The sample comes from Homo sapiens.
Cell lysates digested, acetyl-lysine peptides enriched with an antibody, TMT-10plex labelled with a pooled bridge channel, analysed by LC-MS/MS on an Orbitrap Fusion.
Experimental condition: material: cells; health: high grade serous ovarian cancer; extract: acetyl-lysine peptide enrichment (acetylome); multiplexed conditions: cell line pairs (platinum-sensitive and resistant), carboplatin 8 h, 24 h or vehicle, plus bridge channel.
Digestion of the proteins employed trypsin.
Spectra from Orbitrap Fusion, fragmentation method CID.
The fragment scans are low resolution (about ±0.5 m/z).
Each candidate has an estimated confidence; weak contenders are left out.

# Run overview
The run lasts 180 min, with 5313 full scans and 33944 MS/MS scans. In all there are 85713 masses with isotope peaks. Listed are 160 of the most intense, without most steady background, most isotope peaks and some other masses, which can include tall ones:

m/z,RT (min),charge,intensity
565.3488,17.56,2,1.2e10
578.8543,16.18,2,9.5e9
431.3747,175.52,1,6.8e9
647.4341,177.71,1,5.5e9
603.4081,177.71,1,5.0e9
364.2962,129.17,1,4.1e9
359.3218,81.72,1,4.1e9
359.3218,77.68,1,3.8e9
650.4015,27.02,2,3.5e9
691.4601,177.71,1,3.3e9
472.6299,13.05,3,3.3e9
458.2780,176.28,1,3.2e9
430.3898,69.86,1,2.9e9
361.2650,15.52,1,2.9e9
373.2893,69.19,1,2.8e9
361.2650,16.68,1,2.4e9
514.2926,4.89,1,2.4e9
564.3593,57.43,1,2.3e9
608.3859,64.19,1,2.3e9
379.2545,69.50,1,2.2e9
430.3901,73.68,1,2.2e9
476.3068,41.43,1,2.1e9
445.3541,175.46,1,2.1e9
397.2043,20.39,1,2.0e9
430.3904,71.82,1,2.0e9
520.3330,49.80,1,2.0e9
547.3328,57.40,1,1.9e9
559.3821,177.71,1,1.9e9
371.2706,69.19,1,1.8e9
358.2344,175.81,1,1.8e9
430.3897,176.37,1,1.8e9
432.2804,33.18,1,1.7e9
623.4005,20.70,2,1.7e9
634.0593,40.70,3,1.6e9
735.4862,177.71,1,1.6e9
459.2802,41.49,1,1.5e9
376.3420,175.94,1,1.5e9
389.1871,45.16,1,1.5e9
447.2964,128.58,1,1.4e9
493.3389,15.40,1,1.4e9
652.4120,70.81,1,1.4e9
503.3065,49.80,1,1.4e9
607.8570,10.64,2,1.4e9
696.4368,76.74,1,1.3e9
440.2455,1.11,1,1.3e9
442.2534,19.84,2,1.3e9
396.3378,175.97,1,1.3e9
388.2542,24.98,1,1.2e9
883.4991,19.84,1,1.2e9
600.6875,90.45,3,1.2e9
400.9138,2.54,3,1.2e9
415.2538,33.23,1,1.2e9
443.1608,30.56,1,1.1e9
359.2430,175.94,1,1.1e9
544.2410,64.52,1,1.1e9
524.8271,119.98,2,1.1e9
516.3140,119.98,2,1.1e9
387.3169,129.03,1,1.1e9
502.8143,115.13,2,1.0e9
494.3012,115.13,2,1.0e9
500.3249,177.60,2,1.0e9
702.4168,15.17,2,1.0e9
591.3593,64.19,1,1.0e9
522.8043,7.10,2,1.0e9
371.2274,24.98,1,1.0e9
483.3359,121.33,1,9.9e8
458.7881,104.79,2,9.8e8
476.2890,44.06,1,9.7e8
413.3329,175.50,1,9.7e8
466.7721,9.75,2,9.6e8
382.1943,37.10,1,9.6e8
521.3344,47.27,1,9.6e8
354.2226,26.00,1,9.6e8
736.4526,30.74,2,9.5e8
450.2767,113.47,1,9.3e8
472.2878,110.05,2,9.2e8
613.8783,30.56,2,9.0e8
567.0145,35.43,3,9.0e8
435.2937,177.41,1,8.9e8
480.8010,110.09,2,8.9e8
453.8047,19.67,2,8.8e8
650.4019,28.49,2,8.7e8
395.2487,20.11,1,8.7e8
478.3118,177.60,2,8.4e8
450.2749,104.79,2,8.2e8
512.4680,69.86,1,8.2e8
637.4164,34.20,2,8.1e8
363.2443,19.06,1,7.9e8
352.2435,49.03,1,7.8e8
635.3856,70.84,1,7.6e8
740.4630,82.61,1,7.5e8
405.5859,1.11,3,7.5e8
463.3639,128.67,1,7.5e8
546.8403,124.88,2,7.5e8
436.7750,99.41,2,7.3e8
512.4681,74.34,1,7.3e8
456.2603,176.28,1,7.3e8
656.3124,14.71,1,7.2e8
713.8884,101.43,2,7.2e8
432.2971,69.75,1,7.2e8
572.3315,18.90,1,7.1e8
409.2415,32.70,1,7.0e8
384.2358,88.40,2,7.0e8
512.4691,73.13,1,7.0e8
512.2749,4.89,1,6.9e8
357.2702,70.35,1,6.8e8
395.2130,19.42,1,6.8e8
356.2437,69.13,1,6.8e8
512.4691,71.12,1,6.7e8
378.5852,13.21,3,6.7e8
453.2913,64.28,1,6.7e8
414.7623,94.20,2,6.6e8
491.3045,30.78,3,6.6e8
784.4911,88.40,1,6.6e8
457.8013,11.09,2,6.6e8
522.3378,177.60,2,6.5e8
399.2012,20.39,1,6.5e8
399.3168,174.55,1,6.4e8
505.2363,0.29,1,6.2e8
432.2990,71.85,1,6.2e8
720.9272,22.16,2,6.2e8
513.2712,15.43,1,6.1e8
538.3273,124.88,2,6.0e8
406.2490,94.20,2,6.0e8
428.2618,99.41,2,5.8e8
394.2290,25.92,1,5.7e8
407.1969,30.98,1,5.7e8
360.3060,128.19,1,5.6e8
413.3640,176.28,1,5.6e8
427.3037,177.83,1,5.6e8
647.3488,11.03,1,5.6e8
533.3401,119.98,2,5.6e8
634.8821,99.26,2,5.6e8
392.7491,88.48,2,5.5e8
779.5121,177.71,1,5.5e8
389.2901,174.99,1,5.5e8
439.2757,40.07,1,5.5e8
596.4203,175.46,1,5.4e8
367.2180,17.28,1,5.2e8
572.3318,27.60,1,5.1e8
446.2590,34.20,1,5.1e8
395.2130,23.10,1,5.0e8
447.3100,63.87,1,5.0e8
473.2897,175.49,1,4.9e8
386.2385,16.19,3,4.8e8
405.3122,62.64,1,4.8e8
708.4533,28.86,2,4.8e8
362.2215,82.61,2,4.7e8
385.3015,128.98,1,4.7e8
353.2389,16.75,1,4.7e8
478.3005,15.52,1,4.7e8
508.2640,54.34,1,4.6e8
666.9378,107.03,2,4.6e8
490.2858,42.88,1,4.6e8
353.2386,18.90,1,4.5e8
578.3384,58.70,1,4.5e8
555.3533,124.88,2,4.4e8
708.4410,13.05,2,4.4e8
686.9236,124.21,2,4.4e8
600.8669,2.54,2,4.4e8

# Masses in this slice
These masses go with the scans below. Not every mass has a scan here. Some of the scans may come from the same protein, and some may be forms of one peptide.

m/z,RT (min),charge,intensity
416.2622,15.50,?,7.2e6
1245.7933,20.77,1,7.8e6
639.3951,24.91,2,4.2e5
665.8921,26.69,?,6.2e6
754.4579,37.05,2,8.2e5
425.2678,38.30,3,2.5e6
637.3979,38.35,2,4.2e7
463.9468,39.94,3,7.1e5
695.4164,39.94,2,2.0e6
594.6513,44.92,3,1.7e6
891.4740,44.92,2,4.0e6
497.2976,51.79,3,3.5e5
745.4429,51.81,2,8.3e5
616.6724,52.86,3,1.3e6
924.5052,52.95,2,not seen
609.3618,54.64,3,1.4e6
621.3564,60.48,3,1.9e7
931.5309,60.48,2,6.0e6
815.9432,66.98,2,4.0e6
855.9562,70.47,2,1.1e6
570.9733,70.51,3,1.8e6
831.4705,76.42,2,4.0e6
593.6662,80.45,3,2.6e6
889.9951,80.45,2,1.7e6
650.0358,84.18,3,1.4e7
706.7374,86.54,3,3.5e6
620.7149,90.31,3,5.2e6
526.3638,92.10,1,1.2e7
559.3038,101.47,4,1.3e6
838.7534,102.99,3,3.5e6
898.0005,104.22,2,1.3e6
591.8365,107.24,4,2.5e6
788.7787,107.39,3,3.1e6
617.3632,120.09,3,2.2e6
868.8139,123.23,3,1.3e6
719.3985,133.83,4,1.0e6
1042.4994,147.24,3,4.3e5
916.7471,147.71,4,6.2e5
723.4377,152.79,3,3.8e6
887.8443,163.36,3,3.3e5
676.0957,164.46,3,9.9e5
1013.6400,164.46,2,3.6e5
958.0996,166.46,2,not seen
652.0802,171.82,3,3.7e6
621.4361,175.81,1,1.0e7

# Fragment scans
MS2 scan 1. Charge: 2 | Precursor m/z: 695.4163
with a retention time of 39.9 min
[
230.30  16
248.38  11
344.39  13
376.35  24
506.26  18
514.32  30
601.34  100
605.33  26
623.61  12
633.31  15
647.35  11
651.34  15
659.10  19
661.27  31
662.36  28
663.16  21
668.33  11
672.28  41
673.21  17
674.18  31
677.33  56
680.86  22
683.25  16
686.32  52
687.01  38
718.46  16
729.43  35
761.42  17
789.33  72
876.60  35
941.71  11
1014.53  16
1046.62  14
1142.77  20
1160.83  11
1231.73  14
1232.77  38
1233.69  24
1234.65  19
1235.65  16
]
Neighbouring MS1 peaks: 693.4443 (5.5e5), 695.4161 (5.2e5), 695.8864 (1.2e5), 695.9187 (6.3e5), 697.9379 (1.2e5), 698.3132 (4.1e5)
Leading candidate: (tmt)-NK(ac)FGAPQK(tmt)
ID confidence: very strong
Fragment annotation: b1 (344.39), y1 (376.35), b2 (514.32), y3 (601.34), a3 (633.31), b3 (661.27), y4 (672.28), y4 isotope (673.21), parent-H2O^2+ (686.32), b4 (718.46), y5 (729.43), a5 (761.42), b5 (789.33), y6 (876.60), b7 (1014.53), y7 (1046.62)

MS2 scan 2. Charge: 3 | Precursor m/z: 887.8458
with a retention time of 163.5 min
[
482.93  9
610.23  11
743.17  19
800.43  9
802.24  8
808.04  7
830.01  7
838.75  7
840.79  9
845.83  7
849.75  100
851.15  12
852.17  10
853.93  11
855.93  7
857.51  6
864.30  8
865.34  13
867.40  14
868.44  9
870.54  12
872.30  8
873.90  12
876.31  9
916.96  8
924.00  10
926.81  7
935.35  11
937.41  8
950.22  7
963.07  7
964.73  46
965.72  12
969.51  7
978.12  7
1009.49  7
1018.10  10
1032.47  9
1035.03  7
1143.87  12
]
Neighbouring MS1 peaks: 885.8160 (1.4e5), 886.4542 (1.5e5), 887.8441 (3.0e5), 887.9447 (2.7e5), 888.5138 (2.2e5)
Leading candidate: (tmt)-HFLELLQFNINVPASVYAK(tmt)
ID confidence: strong
Fragment annotation: y7^2+ or b6-H2O^2+ (482.93), y3 (610.23), b10^2+ (743.17), b11^2+ (800.43), b12^2+ (849.75), y6 (867.40), y6 isotope (868.44), y7 (964.73), y7 isotope (965.72), b18^2+ (1143.87)

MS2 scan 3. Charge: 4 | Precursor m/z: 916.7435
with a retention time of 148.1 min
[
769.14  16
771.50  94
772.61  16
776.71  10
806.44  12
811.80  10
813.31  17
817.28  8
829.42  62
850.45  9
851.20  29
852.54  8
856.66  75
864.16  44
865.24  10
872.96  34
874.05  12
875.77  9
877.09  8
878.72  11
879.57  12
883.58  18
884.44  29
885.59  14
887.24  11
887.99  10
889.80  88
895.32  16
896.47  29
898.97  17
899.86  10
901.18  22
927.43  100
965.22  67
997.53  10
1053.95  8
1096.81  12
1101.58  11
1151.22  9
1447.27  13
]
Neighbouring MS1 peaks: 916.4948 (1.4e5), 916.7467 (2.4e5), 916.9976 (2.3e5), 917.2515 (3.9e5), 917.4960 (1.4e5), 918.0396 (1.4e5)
Leading candidate: (tmt)-SQSSNDTFPTAMHIAAAIEVHEVLLPGLQK(tmt) via the M+1 peak
ID confidence: weak
Next best: (tmt)-SQSSN(deam)DTFPTAMHIAAAIEVHEVLLPGLQK(tmt) - very weak; (tmt)-SQ(deam)SSNDTFPTAMHIAAAIEVHEVLLPGLQK(tmt) - very weak
Fragment annotation for the first candidate: y5 (771.50), y5 isotope (772.61), y13^2+ (852.54), b22^3+ or y22^3+ (856.66), y6 (884.44), y6 isotope (885.59), b23^3+ (889.80), b24^3+ (927.43), b25^3+ (965.22), y7 or b26^3+ (997.53), y8 (1096.81), b19^2+ (1101.58), b20^2+ (1151.22)

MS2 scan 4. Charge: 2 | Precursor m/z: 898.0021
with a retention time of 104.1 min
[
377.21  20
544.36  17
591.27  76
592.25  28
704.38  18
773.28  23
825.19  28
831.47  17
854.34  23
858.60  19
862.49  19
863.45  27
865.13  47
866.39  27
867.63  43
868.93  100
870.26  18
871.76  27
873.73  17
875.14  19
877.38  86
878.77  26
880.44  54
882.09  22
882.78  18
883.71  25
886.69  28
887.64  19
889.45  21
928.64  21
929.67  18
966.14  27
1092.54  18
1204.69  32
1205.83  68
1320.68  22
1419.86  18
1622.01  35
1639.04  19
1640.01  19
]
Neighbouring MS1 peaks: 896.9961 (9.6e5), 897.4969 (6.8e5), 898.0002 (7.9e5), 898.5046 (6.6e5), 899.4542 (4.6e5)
Leading candidate: (tmt)-FVDLYGAQK(ac)IVDR
ID confidence: strong
Fragment annotation: b1 (377.21), b3 (591.27), b3 isotope (592.25), b4 (704.38), b5 (867.63), y7 (871.76), y8 (928.64), y10 (1204.69)

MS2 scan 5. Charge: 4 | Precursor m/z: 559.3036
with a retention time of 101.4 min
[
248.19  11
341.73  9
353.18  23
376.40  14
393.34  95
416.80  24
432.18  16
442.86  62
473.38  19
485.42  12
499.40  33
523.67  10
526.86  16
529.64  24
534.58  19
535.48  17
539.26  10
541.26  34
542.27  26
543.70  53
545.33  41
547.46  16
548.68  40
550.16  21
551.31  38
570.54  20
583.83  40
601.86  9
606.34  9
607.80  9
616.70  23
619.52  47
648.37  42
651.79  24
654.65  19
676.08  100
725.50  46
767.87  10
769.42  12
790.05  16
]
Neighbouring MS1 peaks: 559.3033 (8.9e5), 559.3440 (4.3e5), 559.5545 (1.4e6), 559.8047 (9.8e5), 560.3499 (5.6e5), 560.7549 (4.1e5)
Leading candidate: (tmt)-AIAYHVLAAYYSHLEGAR
ID confidence: very strong
Fragment annotation: y6^2+ (341.73), b5^2+ (393.34), y4 (432.18), b6^2+ (442.86), b3 (485.42), b7^2+ (499.40), y5 (545.33), y9^2+ (548.68), b9^2+ (570.54), y10^2+ (583.83), b14^3+ or y16-H2O^3+ (601.86), y16^3+ (607.80), y11^2+ (619.52), b4 (648.37), b10^2+ (651.79), y12^2+ (676.08), y13^2+ (725.50), y7 (769.42)

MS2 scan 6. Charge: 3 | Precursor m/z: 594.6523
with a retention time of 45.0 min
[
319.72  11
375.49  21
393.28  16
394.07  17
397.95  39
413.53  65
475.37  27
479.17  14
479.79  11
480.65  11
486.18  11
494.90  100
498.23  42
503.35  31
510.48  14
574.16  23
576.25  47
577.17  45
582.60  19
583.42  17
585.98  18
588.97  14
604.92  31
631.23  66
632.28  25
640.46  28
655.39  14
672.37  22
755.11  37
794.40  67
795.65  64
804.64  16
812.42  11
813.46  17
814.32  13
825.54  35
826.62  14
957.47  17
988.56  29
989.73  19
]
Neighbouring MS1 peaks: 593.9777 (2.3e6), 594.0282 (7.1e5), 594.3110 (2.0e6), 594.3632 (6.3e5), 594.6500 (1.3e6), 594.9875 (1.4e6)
Leading candidate: (tmt)-VPNDK(ac)YYGAQTVR
ID confidence: very strong
Fragment annotation: y7^2+ (397.95), b5^2+ (413.53), y8^2+ (479.17), b6^2+ (494.90), y4 (503.35), b7^2+ (576.25), parent-H2O^3+ (588.97), b8^2+ (604.92), b9^2+ (640.46), b4 (655.39), b11^2+ (755.11), y7 (794.40), b12-H2O^2+ (795.65), b12^2+ (804.64), b5 (825.54), b5 isotope (826.62), y8 (957.47), b6 (988.56), b6 isotope (989.73)

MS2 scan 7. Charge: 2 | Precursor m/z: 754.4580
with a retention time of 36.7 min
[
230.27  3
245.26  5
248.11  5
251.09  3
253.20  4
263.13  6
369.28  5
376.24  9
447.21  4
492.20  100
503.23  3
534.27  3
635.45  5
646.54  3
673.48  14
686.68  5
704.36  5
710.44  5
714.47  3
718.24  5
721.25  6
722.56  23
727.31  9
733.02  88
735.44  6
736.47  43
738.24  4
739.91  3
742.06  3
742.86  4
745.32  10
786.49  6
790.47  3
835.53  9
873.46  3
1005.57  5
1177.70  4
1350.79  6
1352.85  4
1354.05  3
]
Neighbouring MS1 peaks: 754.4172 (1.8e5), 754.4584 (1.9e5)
Leading candidate: (tmt)-TTAK(ac)LSTSAK(tmt)
ID confidence: very strong
Fragment annotation: y1 (376.24), y2 (447.21), y3 (534.27), y4 (635.45), b4 (673.48), y5-H2O (704.36), y5 (722.56), parent-H2O^2+ (745.32), b5 (786.49), y6 (835.53), b6 (873.46), y7 (1005.57), y9 (1177.70)

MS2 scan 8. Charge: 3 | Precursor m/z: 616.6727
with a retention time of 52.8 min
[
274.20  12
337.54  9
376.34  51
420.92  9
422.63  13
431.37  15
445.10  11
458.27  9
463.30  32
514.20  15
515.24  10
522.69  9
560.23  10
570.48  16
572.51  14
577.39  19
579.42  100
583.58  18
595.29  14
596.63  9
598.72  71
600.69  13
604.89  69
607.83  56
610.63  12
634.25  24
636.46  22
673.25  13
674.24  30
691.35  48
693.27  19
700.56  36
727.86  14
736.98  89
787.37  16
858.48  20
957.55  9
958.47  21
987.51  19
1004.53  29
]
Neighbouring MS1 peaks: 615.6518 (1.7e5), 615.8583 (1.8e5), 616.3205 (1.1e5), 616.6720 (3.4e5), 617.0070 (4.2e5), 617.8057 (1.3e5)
Leading candidate: (tmt)-GNIWSAEK(ac)GGNSK(tmt)
ID confidence: very strong
Fragment annotation: y1 (376.34), b6-H2O^2+ (420.92), y6^2+ (431.37), y2 (463.30), b3 (514.20), b8-H2O^2+ (570.48), y3 (577.39), b8^2+ (579.42), b9-H2O^2+ (598.72), b9^2+ (607.83), parent-H2O^3+ (610.63), y4 (634.25), b10^2+ (636.46), y5 (691.35), b11^2+ (693.27), b4 (700.56), b12-H2O^2+ (727.86), b12^2+ (736.98), b5 (787.37), b6 (858.48), b7 (987.51)

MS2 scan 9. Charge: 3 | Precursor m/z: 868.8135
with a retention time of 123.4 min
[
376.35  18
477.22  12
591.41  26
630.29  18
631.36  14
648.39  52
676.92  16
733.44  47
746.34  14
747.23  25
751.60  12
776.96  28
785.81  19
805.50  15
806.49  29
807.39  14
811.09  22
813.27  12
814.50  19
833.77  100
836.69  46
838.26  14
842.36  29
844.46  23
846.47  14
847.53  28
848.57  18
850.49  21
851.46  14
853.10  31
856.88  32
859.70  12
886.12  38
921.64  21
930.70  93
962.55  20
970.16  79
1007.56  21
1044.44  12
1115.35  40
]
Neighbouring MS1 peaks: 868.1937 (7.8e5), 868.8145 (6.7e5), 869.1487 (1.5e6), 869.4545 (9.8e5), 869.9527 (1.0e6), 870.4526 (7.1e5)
Leading candidate: (tmt)-TSNFALVGSYTLSLSSVGNTK(tmt)
ID confidence: strong
Fragment annotation: y1 (376.35), y2 (477.22), y3 (591.41), y4 (648.39), b11-H2O^2+ (676.92), b12-H2O^2+ or b5-NH3 (733.44), b13-H2O^2+ (776.96), b13^2+ (785.81), b14-H2O^2+ (833.77), b14^2+ (842.36), b6-NH3 (846.47), b15^2+ (886.12), y7 (921.64), b7 (962.55), b17-H2O^2+ (970.16), b18^2+ (1007.56), b20^2+ (1115.35)

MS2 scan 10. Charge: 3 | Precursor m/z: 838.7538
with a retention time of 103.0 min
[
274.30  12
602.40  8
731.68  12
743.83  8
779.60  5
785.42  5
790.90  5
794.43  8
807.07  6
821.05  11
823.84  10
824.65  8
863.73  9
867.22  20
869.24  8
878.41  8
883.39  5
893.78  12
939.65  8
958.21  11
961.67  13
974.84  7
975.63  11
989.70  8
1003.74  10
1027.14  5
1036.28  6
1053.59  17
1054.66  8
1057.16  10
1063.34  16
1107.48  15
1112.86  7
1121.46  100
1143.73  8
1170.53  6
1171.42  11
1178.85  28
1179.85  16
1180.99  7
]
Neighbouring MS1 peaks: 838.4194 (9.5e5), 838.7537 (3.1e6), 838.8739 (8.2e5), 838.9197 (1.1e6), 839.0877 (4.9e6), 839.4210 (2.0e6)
Leading candidate: (tmt)-C(cam)FTFTASFNRPNLYYEVR
ID confidence: very strong
Fragment annotation: y2 (274.30), b10^2+ (731.68), y12^2+ (779.60), b4 (785.42), b13^2+ (893.78), b14^2+ (974.84), y16^2+ (989.70), y8 (1053.59), y8 isotope (1054.66), y17^2+ (1063.34), b16^2+ (1121.46), b17^2+ (1170.53)

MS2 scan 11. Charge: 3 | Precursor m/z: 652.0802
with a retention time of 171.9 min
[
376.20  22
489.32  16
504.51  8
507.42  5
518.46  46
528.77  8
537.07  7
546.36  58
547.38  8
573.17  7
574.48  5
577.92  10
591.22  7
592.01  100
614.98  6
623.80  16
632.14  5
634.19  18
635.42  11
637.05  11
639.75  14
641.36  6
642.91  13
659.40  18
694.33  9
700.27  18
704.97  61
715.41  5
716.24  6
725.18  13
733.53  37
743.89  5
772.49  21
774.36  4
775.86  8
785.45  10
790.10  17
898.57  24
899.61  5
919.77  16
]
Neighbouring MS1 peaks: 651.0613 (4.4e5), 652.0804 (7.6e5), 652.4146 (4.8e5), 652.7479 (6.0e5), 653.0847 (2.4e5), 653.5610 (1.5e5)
Leading candidate: (tmt)-GGNLTLLHFLLGLK(tmt)
ID confidence: very strong
Fragment annotation: y1 (376.20), y2 (489.32), b8^2+ (518.46), y7^2+ (528.77), y3 (546.36), y3 isotope (547.38), b9^2+ (592.01), y4 (659.40), b11^2+ (704.97), b12^2+ (733.53), y5 (772.49), b6 (785.45), b13^2+ (790.10), b7 (898.57), b7 isotope (899.61)

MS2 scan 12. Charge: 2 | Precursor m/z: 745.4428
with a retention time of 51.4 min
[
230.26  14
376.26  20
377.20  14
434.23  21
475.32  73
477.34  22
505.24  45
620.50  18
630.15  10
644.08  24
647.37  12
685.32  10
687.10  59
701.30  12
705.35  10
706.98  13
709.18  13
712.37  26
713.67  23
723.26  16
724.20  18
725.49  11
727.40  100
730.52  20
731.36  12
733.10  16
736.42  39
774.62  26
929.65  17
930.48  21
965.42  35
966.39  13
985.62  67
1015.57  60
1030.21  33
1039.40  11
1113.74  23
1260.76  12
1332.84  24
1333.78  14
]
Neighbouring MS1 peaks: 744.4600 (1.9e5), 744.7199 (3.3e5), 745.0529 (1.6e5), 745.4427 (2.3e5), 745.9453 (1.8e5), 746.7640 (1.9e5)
Leading candidate: (tmt)-FGAPQK(ac)DVK(tmt)
ID confidence: very strong
Fragment annotation: y1 (376.26), b1 (377.20), b2 (434.23), y2 (475.32), a3 (477.34), b3 (505.24), b5-H2O (712.37), b5 (730.52), b5 isotope (731.36), parent-H2O^2+ (736.42), y6 (985.62), b7 (1015.57), y8 (1113.74)

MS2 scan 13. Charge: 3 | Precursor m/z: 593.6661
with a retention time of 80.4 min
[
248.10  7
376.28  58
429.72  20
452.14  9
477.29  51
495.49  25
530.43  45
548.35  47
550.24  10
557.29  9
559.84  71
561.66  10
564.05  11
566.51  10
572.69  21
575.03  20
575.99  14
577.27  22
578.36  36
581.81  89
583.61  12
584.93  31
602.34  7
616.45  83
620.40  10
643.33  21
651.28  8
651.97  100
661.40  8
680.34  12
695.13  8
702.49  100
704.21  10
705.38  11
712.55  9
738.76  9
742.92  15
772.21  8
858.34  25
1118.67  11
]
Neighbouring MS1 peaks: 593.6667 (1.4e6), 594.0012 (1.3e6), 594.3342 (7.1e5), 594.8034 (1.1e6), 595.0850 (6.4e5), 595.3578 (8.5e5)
Leading candidate: (tmt)-WSNAK(ac)MEIATK(tmt)
ID confidence: very strong
Fragment annotation: y1 (376.28), b5^2+ (429.72), y2 (477.29), b6^2+ (495.49), y3 (548.35), b7^2+ (559.84), y8^2+ (581.81), b8^2+ (616.45), b9^2+ (651.97), y4 (661.40), b10^2+ (702.49), b5 (858.34), b7 (1118.67)

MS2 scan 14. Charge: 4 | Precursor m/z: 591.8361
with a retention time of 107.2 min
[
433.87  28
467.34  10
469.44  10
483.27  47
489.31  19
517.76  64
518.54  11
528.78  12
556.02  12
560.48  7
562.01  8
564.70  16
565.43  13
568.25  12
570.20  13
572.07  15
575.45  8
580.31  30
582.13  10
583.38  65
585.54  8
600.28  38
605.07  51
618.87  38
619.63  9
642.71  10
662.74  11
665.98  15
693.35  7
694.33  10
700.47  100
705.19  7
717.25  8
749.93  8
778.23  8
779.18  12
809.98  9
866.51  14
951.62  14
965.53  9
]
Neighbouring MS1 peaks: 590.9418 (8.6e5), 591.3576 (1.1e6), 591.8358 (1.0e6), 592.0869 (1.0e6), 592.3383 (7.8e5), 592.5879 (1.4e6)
Leading candidate: (tmt)-PQLLQGVYAMGFNRPSK(tmt)
ID confidence: very strong
Fragment annotation: y6^2+ (489.31), y7^2+ (517.76), b8-H2O^2+ or y13-H2O^3+ (556.02), y3 (560.48), b8^2+ (564.70), b3 (568.25), y8^2+ (583.38), b9^2+ (600.28), y9^2+ (618.87), b10^2+ (665.98), b11^2+ (694.33), y10^2+ (700.47), y11^2+ (749.93), y12^2+ (778.23), b6 (866.51), b15^2+ (951.62), b7 (965.53)

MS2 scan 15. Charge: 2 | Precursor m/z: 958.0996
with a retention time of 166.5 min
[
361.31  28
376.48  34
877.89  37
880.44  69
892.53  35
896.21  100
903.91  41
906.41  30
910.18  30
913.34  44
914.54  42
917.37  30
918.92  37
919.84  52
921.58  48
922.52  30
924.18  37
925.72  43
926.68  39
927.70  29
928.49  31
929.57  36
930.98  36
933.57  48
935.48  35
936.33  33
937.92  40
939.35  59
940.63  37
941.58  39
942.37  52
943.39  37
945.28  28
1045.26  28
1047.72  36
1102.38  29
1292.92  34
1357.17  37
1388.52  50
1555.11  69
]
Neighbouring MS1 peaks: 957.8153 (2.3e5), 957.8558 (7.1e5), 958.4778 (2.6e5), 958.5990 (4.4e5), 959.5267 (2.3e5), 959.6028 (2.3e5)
Leading candidate: (tmt)-MPTPVIK(ac)AFGILK(tmt)
ID confidence: strong
Fragment annotation: b1 (361.31), y1 (376.48), y6 (877.89), y7 (1047.72), y10 (1357.17), y12 (1555.11)

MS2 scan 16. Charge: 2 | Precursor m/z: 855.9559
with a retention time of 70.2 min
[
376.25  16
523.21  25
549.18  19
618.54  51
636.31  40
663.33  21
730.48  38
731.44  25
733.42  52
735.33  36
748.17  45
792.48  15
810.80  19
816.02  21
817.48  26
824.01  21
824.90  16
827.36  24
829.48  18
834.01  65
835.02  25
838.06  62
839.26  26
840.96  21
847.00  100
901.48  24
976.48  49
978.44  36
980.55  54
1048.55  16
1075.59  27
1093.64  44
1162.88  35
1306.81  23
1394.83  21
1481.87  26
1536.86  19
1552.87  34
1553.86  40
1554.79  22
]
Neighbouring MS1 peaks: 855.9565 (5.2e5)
Leading candidate: (tmt)-STMNFK(ac)IGGVTER
ID confidence: very strong
Fragment annotation: y6 (618.54), b4 (663.33), y7 (731.44), b5-H2O (792.48), parent-H2O^2+ (847.00), y8 (901.48), b6 (980.55), y9 (1048.55), b7-H2O (1075.59), b7 (1093.64), b10 (1306.81), y12 (1394.83), b12 (1536.86)

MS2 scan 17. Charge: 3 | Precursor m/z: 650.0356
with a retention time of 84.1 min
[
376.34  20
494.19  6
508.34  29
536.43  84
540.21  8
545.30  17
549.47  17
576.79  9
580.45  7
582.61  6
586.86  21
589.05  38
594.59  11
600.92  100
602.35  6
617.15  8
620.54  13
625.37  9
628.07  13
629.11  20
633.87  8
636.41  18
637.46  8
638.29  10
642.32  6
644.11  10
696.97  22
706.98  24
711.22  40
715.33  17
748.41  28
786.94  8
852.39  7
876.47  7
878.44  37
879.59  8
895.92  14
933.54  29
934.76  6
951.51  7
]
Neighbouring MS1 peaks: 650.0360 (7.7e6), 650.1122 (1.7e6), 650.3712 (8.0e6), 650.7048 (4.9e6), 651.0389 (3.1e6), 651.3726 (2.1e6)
Leading candidate: (tmt)-ALMGLYHGQVLC(cam)K(tmt)
ID confidence: very strong
Fragment annotation: y1 (376.34), b7^2+ (508.34), b3 (545.30), b9^2+ (600.92), b4 (602.35), parent-H2O^3+ (644.11), b11^2+ (706.98), b5 (715.33), y4 (748.41), b12^2+ (786.94), y5 (876.47), b6 (878.44), b6 isotope (879.59), y6 (933.54)

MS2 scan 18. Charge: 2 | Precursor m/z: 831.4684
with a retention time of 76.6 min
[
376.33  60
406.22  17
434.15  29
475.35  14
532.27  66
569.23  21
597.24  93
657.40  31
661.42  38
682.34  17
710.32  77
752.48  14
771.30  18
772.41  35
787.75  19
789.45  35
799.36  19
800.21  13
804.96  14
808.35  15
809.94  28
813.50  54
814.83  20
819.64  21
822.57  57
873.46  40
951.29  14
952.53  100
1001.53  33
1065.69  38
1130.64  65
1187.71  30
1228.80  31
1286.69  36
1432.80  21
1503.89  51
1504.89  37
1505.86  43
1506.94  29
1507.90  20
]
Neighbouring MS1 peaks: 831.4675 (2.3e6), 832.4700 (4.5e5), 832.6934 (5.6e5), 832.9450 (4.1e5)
Leading candidate: (tmt)-GFYIYQEGVK(tmt)
ID confidence: very strong
Fragment annotation: y1 (376.33), a2 (406.22), b2 (434.15), y2 (475.35), y3 (532.27), a3 (569.23), b3 (597.24), y4 (661.42), a4 (682.34), b4 (710.32), y5 (789.45), parent-H2O^2+ (822.57), b5 (873.46), y6 (952.53), b6 (1001.53), y7 (1065.69), b7 (1130.64), b8 (1187.71), y8 (1228.80), b9 (1286.69)

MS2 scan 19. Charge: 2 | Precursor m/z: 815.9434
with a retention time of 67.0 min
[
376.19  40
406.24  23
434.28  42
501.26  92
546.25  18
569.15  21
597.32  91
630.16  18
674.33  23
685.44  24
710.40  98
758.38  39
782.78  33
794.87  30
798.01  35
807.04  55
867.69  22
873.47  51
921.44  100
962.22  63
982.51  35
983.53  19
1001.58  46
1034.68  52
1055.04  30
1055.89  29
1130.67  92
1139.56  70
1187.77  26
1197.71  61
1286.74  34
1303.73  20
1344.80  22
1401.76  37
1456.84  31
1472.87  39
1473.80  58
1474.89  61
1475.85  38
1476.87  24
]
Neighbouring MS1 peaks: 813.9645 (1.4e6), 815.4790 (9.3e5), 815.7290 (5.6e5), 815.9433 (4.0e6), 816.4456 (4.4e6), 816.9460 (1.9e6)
Against scan 18, the neutral mass is about 31.05 Da lighter. Recurring here: that scan's b2, b3, b4, b5, b6, b7, b8 and b9. Shifted by that mass: that scan's y3 to 501.26 (y4 here), y4 to 630.16 (y5 here), y5 to 758.38 (y6 here), y6 to 921.44 (y7 here), y7 to 1034.68 (y8 here).
Leading candidate: (tmt)-GFYIYQEGVK(ac)R
ID confidence: very strong
Fragment annotation: a2 (406.24), b2 (434.28), y4 (501.26), a3 (569.15), b3 (597.32), y5 (630.16), b4 (710.40), y6 (758.38), parent-H2O^2+ (807.04), b5 (873.47), y7 (921.44), b6 (1001.58), y8 (1034.68), b7 (1130.67), b8 (1187.77), y9 (1197.71), b9 (1286.74), y10 (1344.80), b10 (1456.84)

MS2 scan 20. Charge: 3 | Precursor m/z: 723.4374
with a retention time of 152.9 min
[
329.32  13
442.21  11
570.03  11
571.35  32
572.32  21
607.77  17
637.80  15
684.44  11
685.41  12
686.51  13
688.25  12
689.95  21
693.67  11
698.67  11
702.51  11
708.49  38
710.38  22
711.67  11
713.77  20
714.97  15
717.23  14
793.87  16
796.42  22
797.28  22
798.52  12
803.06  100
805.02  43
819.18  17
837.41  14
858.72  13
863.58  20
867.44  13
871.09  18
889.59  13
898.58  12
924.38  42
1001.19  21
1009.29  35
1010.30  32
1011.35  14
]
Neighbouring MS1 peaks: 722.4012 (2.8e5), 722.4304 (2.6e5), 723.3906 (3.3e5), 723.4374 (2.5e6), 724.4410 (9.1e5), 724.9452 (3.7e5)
Leading candidate: not identified

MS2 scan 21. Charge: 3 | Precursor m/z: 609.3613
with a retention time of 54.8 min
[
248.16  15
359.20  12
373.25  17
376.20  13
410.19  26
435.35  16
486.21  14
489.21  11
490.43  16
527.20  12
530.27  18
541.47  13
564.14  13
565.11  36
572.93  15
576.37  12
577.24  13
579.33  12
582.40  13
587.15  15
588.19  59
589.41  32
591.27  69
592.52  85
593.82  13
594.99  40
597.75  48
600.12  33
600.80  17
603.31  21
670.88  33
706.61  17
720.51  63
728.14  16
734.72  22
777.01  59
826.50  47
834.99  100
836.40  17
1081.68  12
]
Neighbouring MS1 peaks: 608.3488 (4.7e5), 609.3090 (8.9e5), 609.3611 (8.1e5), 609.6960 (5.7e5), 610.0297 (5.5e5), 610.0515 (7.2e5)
Leading candidate: (tmt)-ETERPSIK(ac)QVIVR
ID confidence: very strong
Fragment annotation: b1 (359.20), b4^2+ (373.25), y4 (486.21), y9^2+ (541.47), parent-H2O^3+ (603.31), b9^2+ (670.88), b10^2+ (720.51), y12^2+ (734.72), b11^2+ (777.01), b12^2+ (826.50), y9 (1081.68)

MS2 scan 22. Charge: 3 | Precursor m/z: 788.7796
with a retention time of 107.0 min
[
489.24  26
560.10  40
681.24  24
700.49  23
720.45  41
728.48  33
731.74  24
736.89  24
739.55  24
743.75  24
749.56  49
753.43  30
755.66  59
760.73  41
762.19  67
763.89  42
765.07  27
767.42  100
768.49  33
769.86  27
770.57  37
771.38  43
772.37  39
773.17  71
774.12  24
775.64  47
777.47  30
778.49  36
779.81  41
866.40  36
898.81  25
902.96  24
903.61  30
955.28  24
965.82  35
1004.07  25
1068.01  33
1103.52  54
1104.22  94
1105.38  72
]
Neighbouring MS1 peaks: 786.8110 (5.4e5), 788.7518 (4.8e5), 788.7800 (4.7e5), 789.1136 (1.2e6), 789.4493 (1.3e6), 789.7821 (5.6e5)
Same neutral mass as scan 14, in a different charge state and at about the same time. The peaks in common include that scan's b6, y3, y6^2+, y10^2+ and y12^2+.
Leading candidate: (tmt)-PQLLQGVYAMGFNRPSK(tmt)
ID confidence: very strong
Fragment annotation: y6^2+ (489.24), y3 (560.10), b4 (681.24), y10^2+ (700.49), y12-NH3^2+ or y12-H2O^2+ (769.86), y12^2+ (778.49), b6 (866.40), y14^2+ (898.81), b14^2+ (902.96), y15^2+ (955.28)

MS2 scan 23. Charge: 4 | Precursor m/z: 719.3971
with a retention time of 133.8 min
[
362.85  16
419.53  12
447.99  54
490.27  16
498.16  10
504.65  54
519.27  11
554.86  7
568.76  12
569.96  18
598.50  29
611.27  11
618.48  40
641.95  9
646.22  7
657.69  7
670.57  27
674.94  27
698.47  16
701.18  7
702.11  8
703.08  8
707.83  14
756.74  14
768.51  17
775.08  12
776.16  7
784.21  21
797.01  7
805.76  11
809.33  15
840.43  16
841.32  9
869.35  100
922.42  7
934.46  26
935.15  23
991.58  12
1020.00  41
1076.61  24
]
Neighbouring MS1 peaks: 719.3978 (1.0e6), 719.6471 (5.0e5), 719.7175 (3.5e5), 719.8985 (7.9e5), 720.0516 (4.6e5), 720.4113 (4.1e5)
Leading candidate: (tmt)-MHILLGLMGLQVGELHGNLSQTQR
ID confidence: very strong
Fragment annotation: b4^2+ (362.85), b5^2+ (419.53), b6^2+ (447.99), b2 (498.16), b7^2+ (504.65), b8^2+ (569.96), b9^2+ (598.50), b3 (611.27), y11^2+ (641.95), y12^2+ (670.57), b12^2+ (768.51), y14-H2O^2+ (775.08), y14^2+ (784.21), b13^2+ (797.01), y15^2+ (840.43), y16^2+ (869.35), y17^2+ (934.46), y19^2+ (1020.00)

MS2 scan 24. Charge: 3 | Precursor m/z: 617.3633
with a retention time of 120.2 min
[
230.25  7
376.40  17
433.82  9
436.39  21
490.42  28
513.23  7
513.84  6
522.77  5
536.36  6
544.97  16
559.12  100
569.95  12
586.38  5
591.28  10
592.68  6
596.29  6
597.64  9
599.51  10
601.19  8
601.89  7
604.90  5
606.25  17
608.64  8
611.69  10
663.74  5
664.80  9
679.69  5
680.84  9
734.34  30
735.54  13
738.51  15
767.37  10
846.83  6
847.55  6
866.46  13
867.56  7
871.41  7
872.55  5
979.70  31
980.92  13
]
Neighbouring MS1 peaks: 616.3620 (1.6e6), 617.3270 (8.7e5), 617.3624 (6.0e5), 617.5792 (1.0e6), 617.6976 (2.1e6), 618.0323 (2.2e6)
Leading candidate: (tmt)-FYVQVLHLMNK(tmt)
ID confidence: very strong
Fragment annotation: y1 (376.40), b5^2+ (433.82), y5^2+ (436.39), y2 or b6^2+ (490.42), b7^2+ (559.12), y8^2+ or b8-H2O^2+ (606.25), parent-H2O^3+ (611.69), b9^2+ (680.84), y4 (734.34), y4 isotope (735.54), b4 (767.37), b5 (866.46), b5 isotope (867.56), y5 (871.41), y5 isotope (872.55), b6 (979.70)

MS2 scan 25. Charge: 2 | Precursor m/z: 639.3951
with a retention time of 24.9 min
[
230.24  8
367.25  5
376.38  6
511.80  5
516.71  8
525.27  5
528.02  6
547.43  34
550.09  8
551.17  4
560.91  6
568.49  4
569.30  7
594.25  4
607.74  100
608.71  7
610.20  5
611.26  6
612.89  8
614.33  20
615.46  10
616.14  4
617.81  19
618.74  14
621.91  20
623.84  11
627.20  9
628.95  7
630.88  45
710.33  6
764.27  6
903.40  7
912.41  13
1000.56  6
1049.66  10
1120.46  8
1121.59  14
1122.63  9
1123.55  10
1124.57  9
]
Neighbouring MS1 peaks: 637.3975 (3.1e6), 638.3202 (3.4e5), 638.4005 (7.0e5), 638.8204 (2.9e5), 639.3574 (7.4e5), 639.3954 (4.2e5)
Leading candidate: (tmt)-NTK(ac)LSSK(tmt)
ID confidence: strong
Fragment annotation: y1 (376.38), y3 (550.09), parent-H2O^2+ (630.88), b4-H2O (710.33)

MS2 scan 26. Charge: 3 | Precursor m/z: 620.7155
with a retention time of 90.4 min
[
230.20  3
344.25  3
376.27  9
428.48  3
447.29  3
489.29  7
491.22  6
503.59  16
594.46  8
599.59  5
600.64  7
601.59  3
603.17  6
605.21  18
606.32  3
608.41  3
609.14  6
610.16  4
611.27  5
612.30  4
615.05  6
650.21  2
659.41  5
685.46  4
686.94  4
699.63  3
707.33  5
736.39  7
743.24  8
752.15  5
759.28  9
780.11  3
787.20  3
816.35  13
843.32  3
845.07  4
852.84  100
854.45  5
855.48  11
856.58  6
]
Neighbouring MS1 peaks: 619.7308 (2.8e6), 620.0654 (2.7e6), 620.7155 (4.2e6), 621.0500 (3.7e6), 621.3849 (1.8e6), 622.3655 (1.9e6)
Leading candidate: (tmt)-NFMNIRPVK(ac)LK(tmt)
ID confidence: very strong
Fragment annotation: b1 (344.25), y1 (376.27), y5^2+ (428.48), y2 (489.29), b2 (491.22), b6^2+ (503.59), b3-NH3 (605.21), b3-NH3 isotope (606.32), y3 (659.41), y9^2+ (685.46), b4 (736.39), b10^2+ (743.24), y10^2+ (759.28), y5 (855.48), y5 isotope (856.58)

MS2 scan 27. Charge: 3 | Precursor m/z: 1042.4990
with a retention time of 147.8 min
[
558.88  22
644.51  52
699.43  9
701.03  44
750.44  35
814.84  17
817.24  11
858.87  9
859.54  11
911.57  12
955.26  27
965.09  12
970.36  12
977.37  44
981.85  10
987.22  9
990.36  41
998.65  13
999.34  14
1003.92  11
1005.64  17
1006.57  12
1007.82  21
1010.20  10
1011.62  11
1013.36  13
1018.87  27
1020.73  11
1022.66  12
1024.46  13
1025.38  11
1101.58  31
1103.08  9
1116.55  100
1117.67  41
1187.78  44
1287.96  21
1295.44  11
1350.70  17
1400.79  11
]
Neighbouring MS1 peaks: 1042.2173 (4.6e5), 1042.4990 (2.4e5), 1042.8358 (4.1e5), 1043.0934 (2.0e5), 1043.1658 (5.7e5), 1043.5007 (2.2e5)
Leading candidate: (tmt)-EVIQSDSLWLVEFYAP(ox)WC(cam)GHC(cam)QR
ID confidence: very weak
Next best: (tmt)-EVIQSDSLWLVEFYAPW(ox)C(cam)GHC(cam)QR - very weak
Fragment annotation for the first candidate: y8^2+ (558.88), b9^2+ (644.51), b4 (699.43), b10^2+ (701.03), b11^2+ (750.44), y6 (817.24), b14^2+ (970.36), b15^2+ (1005.64), y15^2+ (1013.36), b8 (1101.58), y8 (1116.55), y8 isotope (1117.67), y9 (1187.78), b9 (1287.96), y10 (1350.70), b10 (1400.79)

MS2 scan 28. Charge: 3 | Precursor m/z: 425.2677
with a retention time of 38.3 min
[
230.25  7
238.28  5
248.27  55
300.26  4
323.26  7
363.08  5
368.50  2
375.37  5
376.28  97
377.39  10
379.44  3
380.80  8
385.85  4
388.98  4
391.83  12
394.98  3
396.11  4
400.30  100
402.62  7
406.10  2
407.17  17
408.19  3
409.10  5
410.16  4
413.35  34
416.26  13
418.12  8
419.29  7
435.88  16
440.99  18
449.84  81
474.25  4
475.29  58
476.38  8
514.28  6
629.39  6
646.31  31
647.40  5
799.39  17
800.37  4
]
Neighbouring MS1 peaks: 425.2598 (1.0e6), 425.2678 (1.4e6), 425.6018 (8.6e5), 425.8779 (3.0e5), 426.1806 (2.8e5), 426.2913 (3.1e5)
Leading candidate: (tmt)-GLNDK(ac)VK(tmt)
ID confidence: strong
Fragment annotation: y2^2+ (238.28), y3^2+ (323.26), y1 (376.28), y1 isotope (377.39), y4^2+ (380.80), b2 or b5^2+ (400.30), b6-H2O^2+ (440.99), b6^2+ (449.84), y2 (475.29), y2 isotope (476.38), b3 (514.28), b4 (629.39), b5 (799.39), b5 isotope (800.37)

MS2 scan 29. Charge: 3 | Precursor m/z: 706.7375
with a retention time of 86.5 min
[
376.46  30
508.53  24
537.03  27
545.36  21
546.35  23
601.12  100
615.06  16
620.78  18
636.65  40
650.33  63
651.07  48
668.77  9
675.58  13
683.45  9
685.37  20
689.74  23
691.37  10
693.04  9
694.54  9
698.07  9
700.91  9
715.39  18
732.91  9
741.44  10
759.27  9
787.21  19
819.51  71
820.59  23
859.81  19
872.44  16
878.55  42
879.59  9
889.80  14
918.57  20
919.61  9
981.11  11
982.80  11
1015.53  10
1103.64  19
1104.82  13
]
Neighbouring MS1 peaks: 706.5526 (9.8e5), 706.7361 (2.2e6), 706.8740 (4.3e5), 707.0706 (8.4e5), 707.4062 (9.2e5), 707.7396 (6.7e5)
Against scan 17, this peptide measures about 170.11 Da heavier. Shared peaks include scan 17's b3, b5, b6, b7^2+, b9^2+ and y1. Shifted by that mass, divided by the ion's charge: that scan's b12^2+ to 872.44 (b13^2+ here), y4 to 918.57 (y5 here), y6 to 1103.64 (y7 here).
Leading candidate: (tmt)-ALMGLYHGQVLC(cam)K(ac)K(tmt)
ID confidence: very strong
Fragment annotation: y1 (376.46), b7^2+ (508.53), b8^2+ (537.03), b3 (545.36), y2 (546.35), b9^2+ (601.12), y8^2+ (620.78), b10^2+ (650.33), b11-H2O^2+ (698.07), parent-H2O^3+ (700.91), b5 (715.39), y10^2+ (759.27), b12^2+ or y11^2+ (787.21), y4 (819.51), y4 isotope (820.59), b13^2+ (872.44), b6 (878.55), b6 isotope (879.59), y5 (918.57), y5 isotope (919.61), b7 (1015.53), y7 (1103.64), y7 isotope (1104.82)

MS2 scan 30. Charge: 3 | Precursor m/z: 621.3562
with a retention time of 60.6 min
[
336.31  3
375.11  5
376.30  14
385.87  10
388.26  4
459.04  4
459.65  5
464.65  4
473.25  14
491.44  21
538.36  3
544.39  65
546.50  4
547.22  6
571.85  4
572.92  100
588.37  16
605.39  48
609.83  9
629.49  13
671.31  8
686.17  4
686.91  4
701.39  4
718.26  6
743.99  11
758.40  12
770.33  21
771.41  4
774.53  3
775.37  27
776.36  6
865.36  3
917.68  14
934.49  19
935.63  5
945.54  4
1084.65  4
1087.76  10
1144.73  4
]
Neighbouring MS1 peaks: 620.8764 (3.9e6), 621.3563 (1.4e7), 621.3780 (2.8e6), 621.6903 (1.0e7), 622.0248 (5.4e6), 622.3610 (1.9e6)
Leading candidate: (tmt)-GQQQVFK(ac)GLNDK(tmt)
ID confidence: very strong
Fragment annotation: y1 (376.30), b5^2+ (385.87), y5^2+ (388.26), y6^2+ or y2-H2O (473.25), y2 (491.44), b7^2+ (544.39), b8^2+ (572.92), y3-NH3 (588.37), y3 (605.39), b9^2+ (629.49), b4 (671.31), y4-NH3 (701.39), y4 (718.26), b11^2+ (743.99), y5-NH3 (758.40), b5 (770.33), b5 isotope (771.41), y5 (775.37), y5 isotope (776.36), b6 (917.68), y6 (945.54), b7 (1087.76), b8 (1144.73)

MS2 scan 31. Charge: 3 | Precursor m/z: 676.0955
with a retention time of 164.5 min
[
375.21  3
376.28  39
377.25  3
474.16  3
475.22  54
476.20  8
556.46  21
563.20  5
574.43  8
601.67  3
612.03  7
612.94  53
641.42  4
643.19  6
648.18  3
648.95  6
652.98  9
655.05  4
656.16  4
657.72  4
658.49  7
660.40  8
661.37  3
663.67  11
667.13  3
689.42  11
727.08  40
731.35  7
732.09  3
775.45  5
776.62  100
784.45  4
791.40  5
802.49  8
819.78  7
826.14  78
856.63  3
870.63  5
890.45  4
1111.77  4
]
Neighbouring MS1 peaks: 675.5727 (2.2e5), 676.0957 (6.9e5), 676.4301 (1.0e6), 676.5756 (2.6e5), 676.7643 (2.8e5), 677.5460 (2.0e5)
Leading candidate: (tmt)-GLYPAPLK(ac)IIDVVK(tmt)
ID confidence: very strong
Fragment annotation: y1 (376.28), y1 isotope (377.25), y2 (475.22), y2 isotope (476.20), b8^2+ (556.46), b3 (563.20), y3 (574.43), b9^2+ (612.94), b4 (660.40), b4 isotope (661.37), y4 (689.42), b11^2+ (727.08), b5 (731.35), b12^2+ (776.62), y5-H2O (784.45), y5 (802.49), b13^2+ (826.14), y13^2+ (870.63), b8 (1111.77)

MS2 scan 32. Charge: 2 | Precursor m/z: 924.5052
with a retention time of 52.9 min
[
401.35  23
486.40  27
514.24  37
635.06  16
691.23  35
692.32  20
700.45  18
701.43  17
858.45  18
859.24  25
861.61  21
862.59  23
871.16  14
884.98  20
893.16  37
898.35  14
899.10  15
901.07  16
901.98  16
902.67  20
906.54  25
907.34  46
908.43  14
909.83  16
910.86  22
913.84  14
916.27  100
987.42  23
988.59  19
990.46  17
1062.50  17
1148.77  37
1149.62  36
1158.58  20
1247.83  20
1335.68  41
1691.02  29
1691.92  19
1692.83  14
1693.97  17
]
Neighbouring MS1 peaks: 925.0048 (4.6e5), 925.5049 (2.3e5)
Same neutral mass as scan 8, at another charge and at about the same time. Recurring here: that scan's b3, b4, b6, b7 and y5.
Leading candidate: (tmt)-GNIWSAEK(ac)GGNSK(tmt)
ID confidence: very strong
Fragment annotation: b2 (401.35), a3 (486.40), b3 (514.24), y5 (691.23), y5 isotope (692.32), b4 (700.45), b6 (858.45), y6 (861.61), b7 (987.42), y7 (990.46), y9 (1148.77)

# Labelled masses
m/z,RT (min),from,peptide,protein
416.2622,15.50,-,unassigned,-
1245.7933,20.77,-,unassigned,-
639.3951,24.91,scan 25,(tmt)-NTK(ac)LSSK(tmt),UBE2E3
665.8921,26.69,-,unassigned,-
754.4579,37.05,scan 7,(tmt)-TTAK(ac)LSTSAK(tmt),UBE2E3
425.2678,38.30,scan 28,(tmt)-GLNDK(ac)VK(tmt),HADHA
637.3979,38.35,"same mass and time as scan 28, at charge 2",(tmt)-GLNDK(ac)VK(tmt),HADHA
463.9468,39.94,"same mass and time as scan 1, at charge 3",(tmt)-NK(ac)FGAPQK(tmt),HADHA
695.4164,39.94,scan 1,(tmt)-NK(ac)FGAPQK(tmt),HADHA
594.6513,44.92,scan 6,(tmt)-VPNDK(ac)YYGAQTVR,FH
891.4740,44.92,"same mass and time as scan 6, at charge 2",(tmt)-VPNDK(ac)YYGAQTVR,FH
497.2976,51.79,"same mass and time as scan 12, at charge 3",(tmt)-FGAPQK(ac)DVK(tmt),HADHA
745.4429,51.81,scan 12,(tmt)-FGAPQK(ac)DVK(tmt),HADHA
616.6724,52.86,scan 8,(tmt)-GNIWSAEK(ac)GGNSK(tmt),ANLN
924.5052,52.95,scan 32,(tmt)-GNIWSAEK(ac)GGNSK(tmt),ANLN
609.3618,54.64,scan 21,(tmt)-ETERPSIK(ac)QVIVR,ANLN
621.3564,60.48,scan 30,(tmt)-GQQQVFK(ac)GLNDK(tmt),HADHA
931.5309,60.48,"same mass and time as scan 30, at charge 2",(tmt)-GQQQVFK(ac)GLNDK(tmt),HADHA
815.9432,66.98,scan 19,(tmt)-GFYIYQEGVK(ac)R,HADHA
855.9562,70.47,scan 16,(tmt)-STMNFK(ac)IGGVTER,FH
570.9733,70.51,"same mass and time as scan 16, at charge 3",(tmt)-STMNFK(ac)IGGVTER,FH
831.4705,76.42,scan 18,(tmt)-GFYIYQEGVK(tmt),HADHA
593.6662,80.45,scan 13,(tmt)-WSNAK(ac)MEIATK(tmt),PPA1
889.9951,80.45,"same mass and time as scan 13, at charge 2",(tmt)-WSNAK(ac)MEIATK(tmt),PPA1
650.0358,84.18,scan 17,(tmt)-ALMGLYHGQVLC(cam)K(tmt),HADHA
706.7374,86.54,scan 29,(tmt)-ALMGLYHGQVLC(cam)K(ac)K(tmt),HADHA
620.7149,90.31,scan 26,(tmt)-NFMNIRPVK(ac)LK(tmt),OAS3
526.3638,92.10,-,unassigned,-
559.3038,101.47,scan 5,(tmt)-AIAYHVLAAYYSHLEGAR,URB1
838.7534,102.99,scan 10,(tmt)-C(cam)FTFTASFNRPNLYYEVR,RECQL
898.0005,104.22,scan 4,(tmt)-FVDLYGAQK(ac)IVDR,HADHA
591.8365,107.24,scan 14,(tmt)-PQLLQGVYAMGFNRPSK(tmt),DDX19A (or a close relative)
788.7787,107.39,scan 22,(tmt)-PQLLQGVYAMGFNRPSK(tmt),DDX19A (or a close relative)
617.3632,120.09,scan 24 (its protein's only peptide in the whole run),(tmt)-FYVQVLHLMNK(tmt),RNPC3 (rests on one peptide)
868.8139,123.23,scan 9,(tmt)-TSNFALVGSYTLSLSSVGNTK(tmt),ANLN
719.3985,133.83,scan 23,(tmt)-MHILLGLMGLQVGELHGNLSQTQR,DDX27
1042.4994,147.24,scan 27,(tmt)-EVIQSDSLWLVEFYAP(ox)WC(cam)GHC(cam)QR (only a guess),"PDIA6, if the peptide is right"
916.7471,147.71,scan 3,(tmt)-SQSSNDTFPTAMHIAAAIEVHEVLLPGLQK(tmt) via the M+1 peak (only a guess),"FH, if the peptide is right"
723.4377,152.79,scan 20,unassigned,-
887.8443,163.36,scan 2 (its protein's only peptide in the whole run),(tmt)-HFLELLQFNINVPASVYAK(tmt),CCNYL1 (rests on one peptide)
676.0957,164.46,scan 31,(tmt)-GLYPAPLK(ac)IIDVVK(tmt),HADHA
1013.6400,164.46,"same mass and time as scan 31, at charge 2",(tmt)-GLYPAPLK(ac)IIDVVK(tmt),HADHA
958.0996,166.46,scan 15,(tmt)-MPTPVIK(ac)AFGILK(tmt),FH
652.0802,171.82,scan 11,(tmt)-GGNLTLLHFLLGLK(tmt),URB1
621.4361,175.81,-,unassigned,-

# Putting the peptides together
- Scans 1, 4, 12, 17, 18, 19, 28, 29, 30 and 31: 10 peptides of Trifunctional enzyme subunit alpha, mitochondrial (HADHA, P40939). These scans cover residues 296-309, 338-362, 400-413, 635-645 and 720-732 of its 763 residues.
- Scans 5 and 11: 2 peptides of Nucleolar pre-ribosomal-associated protein 1 (URB1, O60287). These scans cover residues 335-348 and 1684-1701 of its 2271 residues.
- Scans 6, 15 and 16: 3 peptides of Fumarate hydratase, mitochondrial (FH, P07954). These scans cover residues 62-100 of its 510 residues. Scan 3 may belong here too.
- Scans 7 and 25: 2 peptides of Ubiquitin-conjugating enzyme E2 E3 (UBE2E3, Q969T4). These scans cover residues 48-64 of its 207 residues.
- Scans 8, 9, 21 and 32: 3 peptides of Anillin (ANLN, Q9NQW6). These scans cover residues 445-457, 683-695 and 936-956 of its 1124 residues.